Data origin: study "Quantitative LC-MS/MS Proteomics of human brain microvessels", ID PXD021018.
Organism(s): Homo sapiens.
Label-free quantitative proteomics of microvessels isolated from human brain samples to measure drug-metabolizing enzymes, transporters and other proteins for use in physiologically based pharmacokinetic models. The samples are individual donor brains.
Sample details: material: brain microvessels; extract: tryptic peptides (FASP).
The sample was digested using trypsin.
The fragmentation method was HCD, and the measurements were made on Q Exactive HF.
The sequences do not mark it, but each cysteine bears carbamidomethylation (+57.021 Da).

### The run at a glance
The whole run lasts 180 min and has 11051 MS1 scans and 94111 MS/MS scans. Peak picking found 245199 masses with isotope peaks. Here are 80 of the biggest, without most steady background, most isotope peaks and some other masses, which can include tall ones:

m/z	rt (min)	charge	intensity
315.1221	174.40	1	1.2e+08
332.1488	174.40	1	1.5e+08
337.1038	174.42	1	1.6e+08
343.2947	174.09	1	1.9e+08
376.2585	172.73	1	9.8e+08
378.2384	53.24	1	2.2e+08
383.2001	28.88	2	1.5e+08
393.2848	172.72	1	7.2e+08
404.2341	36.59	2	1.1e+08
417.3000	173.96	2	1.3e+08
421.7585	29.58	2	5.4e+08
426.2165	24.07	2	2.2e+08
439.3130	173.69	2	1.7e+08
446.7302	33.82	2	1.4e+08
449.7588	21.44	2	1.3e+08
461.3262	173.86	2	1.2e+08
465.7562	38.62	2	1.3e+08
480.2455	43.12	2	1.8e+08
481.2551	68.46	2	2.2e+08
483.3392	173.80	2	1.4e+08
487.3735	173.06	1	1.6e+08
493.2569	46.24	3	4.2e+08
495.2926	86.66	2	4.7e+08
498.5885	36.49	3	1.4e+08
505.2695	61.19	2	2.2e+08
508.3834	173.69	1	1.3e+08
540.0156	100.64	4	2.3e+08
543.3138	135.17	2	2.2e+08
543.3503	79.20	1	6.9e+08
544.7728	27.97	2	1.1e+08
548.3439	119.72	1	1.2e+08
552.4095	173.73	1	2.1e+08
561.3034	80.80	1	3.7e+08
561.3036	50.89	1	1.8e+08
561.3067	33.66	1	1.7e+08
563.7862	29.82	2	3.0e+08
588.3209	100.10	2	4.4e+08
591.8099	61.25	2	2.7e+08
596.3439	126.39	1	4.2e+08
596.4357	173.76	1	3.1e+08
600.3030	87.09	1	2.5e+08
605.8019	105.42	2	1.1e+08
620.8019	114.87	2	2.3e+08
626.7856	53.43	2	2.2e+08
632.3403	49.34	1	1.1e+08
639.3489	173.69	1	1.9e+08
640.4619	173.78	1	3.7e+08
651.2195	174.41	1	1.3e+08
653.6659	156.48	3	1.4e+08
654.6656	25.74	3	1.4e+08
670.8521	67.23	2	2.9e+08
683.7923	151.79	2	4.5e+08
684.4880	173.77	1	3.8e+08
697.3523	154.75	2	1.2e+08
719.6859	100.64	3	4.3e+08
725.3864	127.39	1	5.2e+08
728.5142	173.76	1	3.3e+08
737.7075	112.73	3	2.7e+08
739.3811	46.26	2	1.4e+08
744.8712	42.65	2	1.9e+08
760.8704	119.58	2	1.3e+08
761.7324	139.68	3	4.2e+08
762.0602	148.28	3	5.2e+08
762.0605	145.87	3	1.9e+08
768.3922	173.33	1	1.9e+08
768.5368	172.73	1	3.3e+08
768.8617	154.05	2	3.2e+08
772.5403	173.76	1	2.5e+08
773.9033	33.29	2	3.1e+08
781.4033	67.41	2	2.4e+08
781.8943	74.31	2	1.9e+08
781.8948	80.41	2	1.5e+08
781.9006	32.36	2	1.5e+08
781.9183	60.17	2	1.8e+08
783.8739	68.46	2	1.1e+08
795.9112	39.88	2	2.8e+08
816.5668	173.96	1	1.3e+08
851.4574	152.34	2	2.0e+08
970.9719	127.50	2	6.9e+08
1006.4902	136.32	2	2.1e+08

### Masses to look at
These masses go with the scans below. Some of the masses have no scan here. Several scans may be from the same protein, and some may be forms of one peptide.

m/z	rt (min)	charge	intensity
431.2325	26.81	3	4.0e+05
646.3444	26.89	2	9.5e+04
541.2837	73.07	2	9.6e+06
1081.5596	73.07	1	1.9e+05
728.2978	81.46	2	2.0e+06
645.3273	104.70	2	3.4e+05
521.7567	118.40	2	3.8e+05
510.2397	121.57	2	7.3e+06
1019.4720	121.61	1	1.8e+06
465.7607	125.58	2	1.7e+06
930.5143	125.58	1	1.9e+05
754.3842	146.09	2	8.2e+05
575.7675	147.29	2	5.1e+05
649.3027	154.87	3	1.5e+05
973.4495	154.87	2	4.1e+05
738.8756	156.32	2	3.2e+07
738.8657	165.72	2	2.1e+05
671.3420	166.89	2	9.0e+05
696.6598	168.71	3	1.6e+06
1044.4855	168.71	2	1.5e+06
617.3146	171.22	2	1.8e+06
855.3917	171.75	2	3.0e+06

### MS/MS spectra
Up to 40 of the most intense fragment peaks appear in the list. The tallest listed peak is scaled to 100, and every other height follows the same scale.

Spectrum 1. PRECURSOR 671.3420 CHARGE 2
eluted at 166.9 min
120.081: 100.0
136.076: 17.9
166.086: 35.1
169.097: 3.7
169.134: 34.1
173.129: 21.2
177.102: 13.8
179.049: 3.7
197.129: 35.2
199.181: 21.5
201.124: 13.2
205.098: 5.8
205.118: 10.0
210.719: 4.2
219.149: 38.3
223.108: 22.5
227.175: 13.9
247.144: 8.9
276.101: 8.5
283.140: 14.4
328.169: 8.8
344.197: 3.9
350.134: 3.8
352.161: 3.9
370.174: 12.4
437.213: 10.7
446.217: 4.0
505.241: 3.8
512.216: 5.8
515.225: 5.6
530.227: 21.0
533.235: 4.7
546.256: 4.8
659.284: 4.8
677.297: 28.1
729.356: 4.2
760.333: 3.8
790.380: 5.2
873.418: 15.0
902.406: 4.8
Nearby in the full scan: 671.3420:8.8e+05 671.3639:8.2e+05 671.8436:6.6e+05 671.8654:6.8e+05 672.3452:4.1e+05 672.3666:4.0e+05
Proposed sequence: not identified

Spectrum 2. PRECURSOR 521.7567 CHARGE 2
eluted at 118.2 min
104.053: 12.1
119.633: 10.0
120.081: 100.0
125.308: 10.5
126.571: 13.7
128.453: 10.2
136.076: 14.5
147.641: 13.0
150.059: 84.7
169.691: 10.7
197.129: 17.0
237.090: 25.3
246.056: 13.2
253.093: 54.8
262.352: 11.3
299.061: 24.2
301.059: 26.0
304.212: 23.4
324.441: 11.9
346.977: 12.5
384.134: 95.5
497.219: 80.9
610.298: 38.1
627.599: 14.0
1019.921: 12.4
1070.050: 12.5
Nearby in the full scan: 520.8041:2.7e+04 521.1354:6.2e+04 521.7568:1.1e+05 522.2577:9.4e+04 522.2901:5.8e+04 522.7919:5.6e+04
Proposed sequence: DHMLIPVSM - secure, 99%
Source protein: N(G),N(G)-dimethylarginine dimethylaminohydrolase 1 (DDAH1, O94760)
Labelled peaks: 104.053 M immonium, 150.059 y1, 197.129 internal-PV, 237.090 y2, 253.093 b2, 384.134 b3, 497.219 b4, 610.298 b5

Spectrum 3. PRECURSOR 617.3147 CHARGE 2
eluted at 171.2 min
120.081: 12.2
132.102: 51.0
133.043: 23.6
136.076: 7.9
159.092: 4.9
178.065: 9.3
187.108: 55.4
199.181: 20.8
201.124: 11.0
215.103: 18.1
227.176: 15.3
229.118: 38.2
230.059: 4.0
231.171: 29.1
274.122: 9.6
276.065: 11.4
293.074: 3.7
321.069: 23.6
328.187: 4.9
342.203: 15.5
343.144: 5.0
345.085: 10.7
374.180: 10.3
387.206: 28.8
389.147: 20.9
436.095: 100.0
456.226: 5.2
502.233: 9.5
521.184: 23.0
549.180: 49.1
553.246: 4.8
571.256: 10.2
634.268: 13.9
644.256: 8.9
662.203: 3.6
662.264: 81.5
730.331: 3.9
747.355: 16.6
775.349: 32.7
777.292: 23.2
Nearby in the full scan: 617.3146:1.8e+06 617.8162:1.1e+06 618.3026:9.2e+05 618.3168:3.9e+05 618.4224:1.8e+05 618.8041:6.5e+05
Proposed sequence: LICCDILDVL - secure, 99%
Source protein: 14-3-3 protein epsilon (YWHAE, P62258)
Labelled peaks: 132.102 y1, 133.043 C(cam) immonium, 199.181 a2, 227.176 b2, 231.171 y2, 328.187 y3-H2O, 342.203 internal-DIL, 387.206 b3, 389.147 internal-CDI, 436.095 internal-CCD, 502.233 internal-CDIL, 549.180 internal-ICCD, 634.268 a5, 644.256 b5-H2O, 662.264 b5, 747.355 a6, 775.349 b6

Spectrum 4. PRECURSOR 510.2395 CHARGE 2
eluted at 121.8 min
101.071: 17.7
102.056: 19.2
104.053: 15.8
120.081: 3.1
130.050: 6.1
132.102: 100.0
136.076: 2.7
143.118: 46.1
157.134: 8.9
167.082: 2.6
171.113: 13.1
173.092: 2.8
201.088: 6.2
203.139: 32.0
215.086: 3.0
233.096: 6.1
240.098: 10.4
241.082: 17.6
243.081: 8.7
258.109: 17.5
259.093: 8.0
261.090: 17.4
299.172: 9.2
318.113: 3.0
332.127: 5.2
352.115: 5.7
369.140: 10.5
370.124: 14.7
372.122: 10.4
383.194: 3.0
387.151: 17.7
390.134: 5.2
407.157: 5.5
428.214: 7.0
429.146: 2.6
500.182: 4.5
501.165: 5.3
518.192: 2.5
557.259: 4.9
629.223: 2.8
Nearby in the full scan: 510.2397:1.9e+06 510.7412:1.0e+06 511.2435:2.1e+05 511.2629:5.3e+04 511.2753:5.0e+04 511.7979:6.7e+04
Proposed sequence: GIQEEMEAL - secure, 99%
Source protein: Dihydropyrimidinase-related protein 2 (DPYSL2, Q16555)
Labelled peaks: 101.071 Q immonium, 102.056 E immonium, 104.053 M immonium, 132.102 y1, 143.118 a2, 171.113 b2, 173.092 internal-EA-CO, 201.088 internal-EA, 203.139 y2, 233.096 internal-EM-CO, 240.098 internal-QE-H2O, 241.082 internal-EE-H2O, 243.081 internal-EM-H2O, 258.109 internal-QE, 259.093 internal-EE, 261.090 internal-EM, 299.172 b3, 332.127 internal-MEA, 369.140 internal-QEE-H2O, 372.122 internal-EEM-H2O, 387.151 internal-QEE, 390.134 internal-EEM, 428.214 b4, 518.192 internal-QEEM, 557.259 b5

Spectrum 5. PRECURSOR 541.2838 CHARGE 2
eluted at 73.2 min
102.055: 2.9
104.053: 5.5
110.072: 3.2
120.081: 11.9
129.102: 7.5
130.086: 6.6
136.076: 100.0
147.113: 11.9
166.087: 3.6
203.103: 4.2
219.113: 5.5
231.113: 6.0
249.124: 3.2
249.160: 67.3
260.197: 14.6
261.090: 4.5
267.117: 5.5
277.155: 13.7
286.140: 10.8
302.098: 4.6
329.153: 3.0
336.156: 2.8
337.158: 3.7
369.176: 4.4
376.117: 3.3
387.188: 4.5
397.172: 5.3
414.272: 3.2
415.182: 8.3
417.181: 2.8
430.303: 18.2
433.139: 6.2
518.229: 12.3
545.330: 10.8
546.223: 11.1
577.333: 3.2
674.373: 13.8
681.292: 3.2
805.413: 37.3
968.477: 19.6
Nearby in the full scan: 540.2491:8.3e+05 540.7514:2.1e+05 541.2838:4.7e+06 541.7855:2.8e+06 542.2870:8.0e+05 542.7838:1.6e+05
Proposed sequence: IYMEDGLIK - secure, 99%
Source protein: Dihydropyrimidinase-related protein 2 (DPYSL2, Q16555) (or a close relative)
Labelled peaks: 102.055 E immonium, 104.053 M immonium, 129.102 y1-H2O, 130.086 y1-NH3, 136.076 Y immonium, 147.113 y1, 249.160 a2, 260.197 y2, 261.090 internal-ME, 277.155 b2, 286.140 internal-DGL, 302.098 internal-EDG, 376.117 internal-MED, 415.182 internal-EDGL, 430.303 y4, 433.139 internal-MEDG, 545.330 y5, 674.373 y6, 805.413 y7, 968.477 y8

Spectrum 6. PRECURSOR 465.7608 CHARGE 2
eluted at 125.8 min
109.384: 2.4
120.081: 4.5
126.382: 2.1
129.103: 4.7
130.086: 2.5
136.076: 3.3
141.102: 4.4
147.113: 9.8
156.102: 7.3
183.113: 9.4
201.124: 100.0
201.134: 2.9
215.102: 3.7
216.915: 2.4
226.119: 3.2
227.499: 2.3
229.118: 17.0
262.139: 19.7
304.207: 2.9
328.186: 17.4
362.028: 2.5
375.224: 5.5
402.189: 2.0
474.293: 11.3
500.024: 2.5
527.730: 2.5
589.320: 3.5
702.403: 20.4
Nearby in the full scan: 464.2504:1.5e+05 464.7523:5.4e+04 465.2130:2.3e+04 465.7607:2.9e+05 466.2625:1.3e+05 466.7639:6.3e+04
Proposed sequence: DILDVLDK - secure, 98%
Source protein: 14-3-3 protein epsilon (YWHAE, P62258)
Labelled peaks: 129.103 y1-H2O, 130.086 y1-NH3, 147.113 y1, 201.124 a2, 215.102 internal-DV, 229.118 b2, 262.139 y2, 328.186 internal-LDV, 375.224 y3, 474.293 y4, 589.320 y5, 702.403 y6

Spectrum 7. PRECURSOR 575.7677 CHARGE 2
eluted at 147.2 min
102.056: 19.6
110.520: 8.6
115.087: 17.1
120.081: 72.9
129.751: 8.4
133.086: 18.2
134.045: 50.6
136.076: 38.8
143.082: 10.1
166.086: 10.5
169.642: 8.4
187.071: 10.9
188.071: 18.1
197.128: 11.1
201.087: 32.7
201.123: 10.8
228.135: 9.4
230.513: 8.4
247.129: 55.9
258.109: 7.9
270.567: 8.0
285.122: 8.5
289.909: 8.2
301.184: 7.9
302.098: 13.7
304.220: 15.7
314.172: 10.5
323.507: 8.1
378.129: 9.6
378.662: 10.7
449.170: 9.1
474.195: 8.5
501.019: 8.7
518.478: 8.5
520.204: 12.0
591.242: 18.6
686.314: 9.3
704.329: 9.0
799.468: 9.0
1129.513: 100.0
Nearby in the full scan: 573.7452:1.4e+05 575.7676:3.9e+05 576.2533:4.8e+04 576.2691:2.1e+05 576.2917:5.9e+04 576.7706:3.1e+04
Proposed sequence: AAFDDAIAELD - secure, 99%
Source protein: 14-3-3 protein epsilon (YWHAE, P62258)
Labelled peaks: 102.056 E immonium, 115.087 a2, 120.081 F immonium, 134.045 y1, 143.082 b2, 247.129 y2, 302.098 internal-DDA, 314.172 internal-IAE, 378.129 internal-FDD, 449.170 internal-AFDD, 520.204 b5, 591.242 b6, 686.314 b7-H2O, 704.329 b7

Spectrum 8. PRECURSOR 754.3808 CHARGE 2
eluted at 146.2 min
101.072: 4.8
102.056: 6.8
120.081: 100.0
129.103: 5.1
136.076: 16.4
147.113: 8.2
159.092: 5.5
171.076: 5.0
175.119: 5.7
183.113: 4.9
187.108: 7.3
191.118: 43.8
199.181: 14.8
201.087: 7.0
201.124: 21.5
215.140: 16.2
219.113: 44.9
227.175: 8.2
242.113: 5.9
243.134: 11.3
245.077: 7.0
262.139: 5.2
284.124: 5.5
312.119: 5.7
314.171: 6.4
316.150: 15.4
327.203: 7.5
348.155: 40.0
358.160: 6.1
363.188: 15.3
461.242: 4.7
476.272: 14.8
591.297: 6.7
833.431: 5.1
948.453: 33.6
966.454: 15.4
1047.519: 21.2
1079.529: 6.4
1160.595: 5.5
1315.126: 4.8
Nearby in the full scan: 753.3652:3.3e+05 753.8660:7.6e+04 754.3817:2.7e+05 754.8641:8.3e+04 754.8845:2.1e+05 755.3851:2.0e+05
Proposed sequence: FAELVDELDLTDK - secure, 99%
Source protein: Disheveled-associated activator of morphogenesis 2 (DAAM2, Q86T65)
Labelled peaks: 102.056 E immonium, 120.081 F immonium, 129.103 y1-H2O, 147.113 y1, 191.118 a2, 201.087 internal-AE, 215.140 internal-LT, 219.113 b2, 243.134 internal-EL, 245.077 internal-DE, 262.139 y2, 314.171 internal-AEL, 348.155 b3, 358.160 internal-DEL, 363.188 y3, 461.242 b4, 476.272 y4, 591.297 y5, 833.431 y7, 948.453 y8, 1047.519 y9, 1160.595 y10

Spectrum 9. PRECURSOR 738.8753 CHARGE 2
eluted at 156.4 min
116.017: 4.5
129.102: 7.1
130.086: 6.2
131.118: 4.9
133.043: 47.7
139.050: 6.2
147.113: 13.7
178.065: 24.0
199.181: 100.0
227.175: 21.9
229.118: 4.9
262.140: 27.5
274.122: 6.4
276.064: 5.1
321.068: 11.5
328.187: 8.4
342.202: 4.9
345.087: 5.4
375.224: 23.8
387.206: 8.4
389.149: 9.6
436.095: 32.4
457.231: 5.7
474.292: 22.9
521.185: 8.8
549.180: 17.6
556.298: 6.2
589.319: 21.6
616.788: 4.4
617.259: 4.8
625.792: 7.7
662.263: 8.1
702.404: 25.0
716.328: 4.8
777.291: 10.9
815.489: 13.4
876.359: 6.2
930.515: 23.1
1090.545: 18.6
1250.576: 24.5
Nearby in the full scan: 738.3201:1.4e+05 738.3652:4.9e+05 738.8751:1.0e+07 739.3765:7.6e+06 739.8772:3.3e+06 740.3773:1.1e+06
Relative to scan 3, the neutral mass is about 243.12 Da heavier. Shared peaks include that scan's b2, b3 and b5. Shifted by that mass: that scan's y1 to 375.224 (y3 here), y2 to 474.292 (y4 here).
Proposed sequence: LICCDILDVLDK - secure, 99%
Source protein: 14-3-3 protein epsilon (YWHAE, P62258)
Labelled peaks: 129.102 y1-H2O, 130.086 y1-NH3, 133.043 C(cam) immonium, 147.113 y1, 199.181 a2, 227.175 b2, 229.118 internal-DI, 262.140 y2, 274.122 internal-IC, 276.064 internal-CD, 321.068 internal-CC, 328.187 internal-LDV, 342.202 internal-DIL, 375.224 y3, 387.206 b3, 389.149 internal-CDI, 436.095 internal-CCD, 457.231 internal-DILD, 474.292 y4, 549.180 internal-ICCD, 589.319 y5, 616.788 y10-H2O^2, 625.792 y10^2, 662.263 b5, 702.404 y6, 815.489 y7, 930.515 y8, 1090.545 y9, 1250.576 y10

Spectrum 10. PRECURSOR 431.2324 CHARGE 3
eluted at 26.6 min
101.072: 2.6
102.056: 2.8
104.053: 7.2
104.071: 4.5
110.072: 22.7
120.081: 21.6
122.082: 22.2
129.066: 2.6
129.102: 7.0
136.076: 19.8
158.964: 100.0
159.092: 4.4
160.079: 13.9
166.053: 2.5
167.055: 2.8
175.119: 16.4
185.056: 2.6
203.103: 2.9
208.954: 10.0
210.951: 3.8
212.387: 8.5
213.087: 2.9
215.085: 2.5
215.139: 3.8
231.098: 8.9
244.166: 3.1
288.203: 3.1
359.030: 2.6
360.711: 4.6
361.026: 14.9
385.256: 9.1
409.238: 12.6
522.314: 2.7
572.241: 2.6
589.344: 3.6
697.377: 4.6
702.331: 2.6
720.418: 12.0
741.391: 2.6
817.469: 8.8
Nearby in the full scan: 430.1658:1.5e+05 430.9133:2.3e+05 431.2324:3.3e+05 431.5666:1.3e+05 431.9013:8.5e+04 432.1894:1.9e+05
Proposed sequence: MTELPPTHPIR - secure, 99%
Source protein: 14-3-3 protein epsilon (YWHAE, P62258)
Labelled peaks: 102.056 E immonium, 104.053 M immonium, 110.072 H immonium, 175.119 y1, 215.085 b2-H2O, 288.203 y2, 360.711 y6^2, 385.256 y3, 409.238 y7^2, 522.314 y4, 720.418 y6, 817.469 y7

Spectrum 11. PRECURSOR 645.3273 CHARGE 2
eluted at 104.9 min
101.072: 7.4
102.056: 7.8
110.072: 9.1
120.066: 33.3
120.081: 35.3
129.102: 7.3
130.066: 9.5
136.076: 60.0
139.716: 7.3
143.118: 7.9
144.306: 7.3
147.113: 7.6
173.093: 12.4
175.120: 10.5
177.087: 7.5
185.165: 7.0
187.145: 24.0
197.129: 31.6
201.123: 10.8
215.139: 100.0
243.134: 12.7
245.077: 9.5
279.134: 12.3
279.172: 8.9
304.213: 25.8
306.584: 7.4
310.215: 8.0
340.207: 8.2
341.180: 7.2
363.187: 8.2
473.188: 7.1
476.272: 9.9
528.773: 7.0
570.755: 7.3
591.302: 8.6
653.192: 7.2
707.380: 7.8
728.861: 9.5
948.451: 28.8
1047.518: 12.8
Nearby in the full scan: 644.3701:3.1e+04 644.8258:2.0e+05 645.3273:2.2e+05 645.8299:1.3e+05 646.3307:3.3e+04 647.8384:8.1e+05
Relative to scan 8, the neutral mass is about 218.11 Da lighter. The peaks in common include that scan's y1, y3, y4, y5, y8 and y9. Shifted by that mass: that scan's b4 to 243.134 (b2 here).
Proposed sequence: ELVDELDLTDK - secure, 99%
Source protein: Disheveled-associated activator of morphogenesis 2 (DAAM2, Q86T65) (or a close relative)
Labelled peaks: 102.056 a1, 129.102 y1-H2O, 147.113 y1, 215.139 a2, 243.134 b2, 363.187 y3, 473.188 internal-DELD, 476.272 y4, 591.302 y5, 948.451 y8, 1047.518 y9

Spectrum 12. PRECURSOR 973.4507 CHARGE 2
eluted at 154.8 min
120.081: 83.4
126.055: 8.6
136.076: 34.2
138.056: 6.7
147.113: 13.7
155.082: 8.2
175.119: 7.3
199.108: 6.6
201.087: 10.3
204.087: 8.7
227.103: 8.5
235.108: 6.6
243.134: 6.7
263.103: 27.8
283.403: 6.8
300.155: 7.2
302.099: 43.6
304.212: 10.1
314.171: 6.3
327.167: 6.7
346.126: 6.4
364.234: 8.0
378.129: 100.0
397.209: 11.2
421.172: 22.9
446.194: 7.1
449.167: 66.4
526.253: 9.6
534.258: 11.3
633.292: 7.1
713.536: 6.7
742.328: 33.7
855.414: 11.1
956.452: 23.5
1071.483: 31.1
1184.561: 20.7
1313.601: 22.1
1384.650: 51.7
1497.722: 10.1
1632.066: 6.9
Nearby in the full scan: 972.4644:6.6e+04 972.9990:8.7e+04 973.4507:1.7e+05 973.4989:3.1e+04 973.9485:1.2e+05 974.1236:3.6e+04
Proposed sequence: FDDAIAELDTLSEESYK - secure, 99%
Source protein: 14-3-3 protein epsilon (YWHAE, P62258)
Labelled peaks: 120.081 F immonium, 136.076 Y immonium, 147.113 y1, 201.087 internal-AE, 235.108 a2, 243.134 internal-EL, 263.103 b2, 300.155 internal-DAI, 302.099 internal-DDA, 314.171 internal-IAE, 346.126 internal-SEE, 378.129 b3, 397.209 y3, 421.172 a4, 449.167 b4, 526.253 y4, 633.292 b6, 742.328 y6, 855.414 y7, 956.452 y8, 1071.483 y9, 1184.561 y10, 1313.601 y11, 1384.650 y12, 1497.722 y13

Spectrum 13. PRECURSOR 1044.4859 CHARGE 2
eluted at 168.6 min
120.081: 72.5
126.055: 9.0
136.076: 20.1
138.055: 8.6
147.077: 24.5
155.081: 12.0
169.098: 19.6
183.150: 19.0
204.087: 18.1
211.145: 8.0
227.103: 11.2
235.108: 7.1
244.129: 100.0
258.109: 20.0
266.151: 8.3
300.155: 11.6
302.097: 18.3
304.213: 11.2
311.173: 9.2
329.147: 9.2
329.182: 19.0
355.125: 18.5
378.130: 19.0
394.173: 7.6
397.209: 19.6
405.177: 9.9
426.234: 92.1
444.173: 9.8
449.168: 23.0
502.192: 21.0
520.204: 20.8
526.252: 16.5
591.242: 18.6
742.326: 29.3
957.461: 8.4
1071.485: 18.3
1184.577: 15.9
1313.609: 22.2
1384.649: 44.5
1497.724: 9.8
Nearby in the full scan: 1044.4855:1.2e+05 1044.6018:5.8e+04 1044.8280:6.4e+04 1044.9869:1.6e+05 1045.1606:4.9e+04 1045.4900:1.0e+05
Against scan 12, the neutral mass is about 142.07 Da heavier. The peaks in common include scan 12's y3, y4, y6, y9, y10, y11, y12 and y13. Moved by the same mass: scan 12's b2 to 405.177 (b4 here), b3 to 520.204 (b5 here), b4 to 591.242 (b6 here).
Proposed sequence: AAFDDAIAELDTLSEESYK - secure, 99%
Source protein: 14-3-3 protein epsilon (YWHAE, P62258)
Labelled peaks: 120.081 F immonium, 136.076 Y immonium, 300.155 internal-DAI, 302.097 internal-DDA, 378.130 internal-FDD, 397.209 y3, 405.177 b4, 449.168 internal-AFDD, 502.192 b5-H2O, 520.204 b5, 526.252 y4, 591.242 b6, 742.326 y6, 1071.485 y9, 1184.577 y10, 1313.609 y11, 1384.649 y12, 1497.724 y13

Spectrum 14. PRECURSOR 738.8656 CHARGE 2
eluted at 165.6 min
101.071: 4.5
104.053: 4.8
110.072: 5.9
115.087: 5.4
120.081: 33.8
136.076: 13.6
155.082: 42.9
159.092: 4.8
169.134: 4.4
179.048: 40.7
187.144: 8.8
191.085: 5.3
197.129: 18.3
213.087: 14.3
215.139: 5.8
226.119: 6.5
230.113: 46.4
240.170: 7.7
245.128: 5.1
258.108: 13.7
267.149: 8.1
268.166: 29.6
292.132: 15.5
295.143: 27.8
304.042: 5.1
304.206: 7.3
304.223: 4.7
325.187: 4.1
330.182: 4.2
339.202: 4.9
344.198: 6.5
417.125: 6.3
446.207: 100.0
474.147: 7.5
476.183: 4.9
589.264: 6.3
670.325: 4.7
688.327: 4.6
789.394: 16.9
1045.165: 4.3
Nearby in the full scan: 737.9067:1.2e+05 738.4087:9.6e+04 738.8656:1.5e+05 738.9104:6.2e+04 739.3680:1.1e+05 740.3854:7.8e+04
Proposed sequence: SMEQIVFPVPGIC - secure, 99%
Source protein: Inositol 1,4,5-trisphosphate-gated calcium channel ITPR3 (ITPR3, Q14573)
Labelled peaks: 101.071 Q immonium, 104.053 M immonium, 120.081 F immonium, 155.082 internal-PG, 169.134 internal-PV-CO, 179.048 y1, 191.085 a2, 197.129 internal-PV, 230.113 internal-EQ-CO, 245.128 internal-FP, 258.108 internal-EQ, 268.166 internal-PGI, 292.132 y2, 344.198 internal-VFP, 446.207 y4, 476.183 b4, 589.264 b5, 670.325 b6-H2O, 688.327 b6, 789.394 y7

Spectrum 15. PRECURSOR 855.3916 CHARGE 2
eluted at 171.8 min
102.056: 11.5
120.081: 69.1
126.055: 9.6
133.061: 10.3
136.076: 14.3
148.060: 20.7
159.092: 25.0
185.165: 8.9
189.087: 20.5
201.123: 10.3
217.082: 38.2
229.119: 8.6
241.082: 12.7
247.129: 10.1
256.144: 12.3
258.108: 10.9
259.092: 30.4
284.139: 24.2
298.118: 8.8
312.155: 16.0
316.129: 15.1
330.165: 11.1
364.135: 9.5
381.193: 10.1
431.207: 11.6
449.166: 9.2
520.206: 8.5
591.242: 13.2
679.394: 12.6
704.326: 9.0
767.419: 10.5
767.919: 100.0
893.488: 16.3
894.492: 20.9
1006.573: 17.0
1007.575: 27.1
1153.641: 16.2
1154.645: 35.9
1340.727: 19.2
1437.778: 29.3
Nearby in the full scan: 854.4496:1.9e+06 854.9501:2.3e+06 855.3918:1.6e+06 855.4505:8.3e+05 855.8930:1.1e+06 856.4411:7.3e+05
Relative to scan 13, this peptide measures about 378.19 Da lighter. The peaks in common include that scan's b5 and b6. Moved by the same mass: scan 13's y4 to 148.060 (y1 here), y6 to 364.135 (y3 here).
Proposed sequence: AAFDDAIAELDTLSEE - probable, 90%
Source protein: 14-3-3 protein epsilon (YWHAE, P62258)
Labelled peaks: 102.056 E immonium, 120.081 F immonium, 148.060 y1, 259.092 y2-H2O, 312.155 internal-LDT-H2O, 330.165 internal-LDT, 364.135 y3, 449.166 internal-AFDD, 520.206 b5, 591.242 b6, 704.326 b7

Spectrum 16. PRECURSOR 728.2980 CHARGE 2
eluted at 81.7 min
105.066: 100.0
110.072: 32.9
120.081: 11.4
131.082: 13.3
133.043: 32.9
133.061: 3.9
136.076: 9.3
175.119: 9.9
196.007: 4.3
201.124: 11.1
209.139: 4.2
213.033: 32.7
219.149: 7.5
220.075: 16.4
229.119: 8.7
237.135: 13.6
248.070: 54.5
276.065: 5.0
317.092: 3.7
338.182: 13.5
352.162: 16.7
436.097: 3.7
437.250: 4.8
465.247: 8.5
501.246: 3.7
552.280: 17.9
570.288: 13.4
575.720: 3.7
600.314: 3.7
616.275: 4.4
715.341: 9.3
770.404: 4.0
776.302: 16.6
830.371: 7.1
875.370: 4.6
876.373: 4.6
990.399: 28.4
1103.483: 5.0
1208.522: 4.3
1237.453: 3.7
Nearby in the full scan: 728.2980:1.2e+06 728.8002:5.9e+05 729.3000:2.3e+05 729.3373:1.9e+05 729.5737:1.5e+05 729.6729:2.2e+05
Proposed sequence: SCCDYSLHVDIS - favoured, 75%
Source protein: Dihydropyrimidinase-related protein 2 (DPYSL2, Q16555), if the peptide is right
Labelled peaks: 110.072 H immonium, 133.043 C(cam) immonium, 136.076 Y immonium, 201.124 y2-H2O, 220.075 a2, 248.070 b2, 338.182 internal-SLH, 352.162 internal-HVD, 436.097 internal-CCD, 437.250 internal-SLHV, 465.247 internal-LHVD, 501.246 internal-YSLH, 552.280 y5-H2O, 570.288 y5, 770.404 y7, 1208.522 y10, 1237.453 b10

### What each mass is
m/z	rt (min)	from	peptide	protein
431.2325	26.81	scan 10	MTELPPTHPIR	YWHAE
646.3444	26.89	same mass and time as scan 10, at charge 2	MTELPPTHPIR	YWHAE
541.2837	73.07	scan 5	IYMEDGLIK	DPYSL2 (or a close relative)
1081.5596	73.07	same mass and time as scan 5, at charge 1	IYMEDGLIK	DPYSL2 (or a close relative)
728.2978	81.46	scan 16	SCCDYSLHVDIS (uncertain)	DPYSL2, if the peptide is right
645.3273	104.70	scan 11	ELVDELDLTDK	DAAM2 (or a close relative)
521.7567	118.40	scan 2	DHMLIPVSM	DDAH1
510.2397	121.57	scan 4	GIQEEMEAL	DPYSL2
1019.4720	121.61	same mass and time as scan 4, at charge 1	GIQEEMEAL	DPYSL2
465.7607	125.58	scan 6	DILDVLDK	YWHAE
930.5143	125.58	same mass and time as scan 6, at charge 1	DILDVLDK	YWHAE
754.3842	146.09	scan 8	FAELVDELDLTDK	DAAM2
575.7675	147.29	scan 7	AAFDDAIAELD	YWHAE
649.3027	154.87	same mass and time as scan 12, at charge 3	FDDAIAELDTLSEESYK	YWHAE
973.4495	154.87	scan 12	FDDAIAELDTLSEESYK	YWHAE
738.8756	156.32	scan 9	LICCDILDVLDK	YWHAE
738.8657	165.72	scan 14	SMEQIVFPVPGIC	ITPR3
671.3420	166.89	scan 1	unknown	-
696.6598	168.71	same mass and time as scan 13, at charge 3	AAFDDAIAELDTLSEESYK	YWHAE
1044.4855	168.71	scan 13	AAFDDAIAELDTLSEESYK	YWHAE
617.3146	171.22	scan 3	LICCDILDVL	YWHAE
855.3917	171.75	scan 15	AAFDDAIAELDTLSEE	YWHAE

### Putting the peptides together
- Scans 3, 6, 7, 9, 10, 12, 13 and 15: 8 peptides of 14-3-3 protein epsilon (YWHAE, P62258). These scans cover residues 95-106, 160-170 and 197-215 of its 255 residues.
- Scans 4 and 5: 2 peptides of Dihydropyrimidinase-related protein 2 (DPYSL2, Q16555). These scans cover residues 35-43 and 147-155 of its 572 residues. 1 of the peptides could also come from a close relative. Scan 16 may belong here too.
- Scans 8 and 11: 2 peptides of Disheveled-associated activator of morphogenesis 2 (DAAM2, Q86T65). These scans cover residues 52-64 of its 1068 residues. 1 of the peptides could also come from a close relative.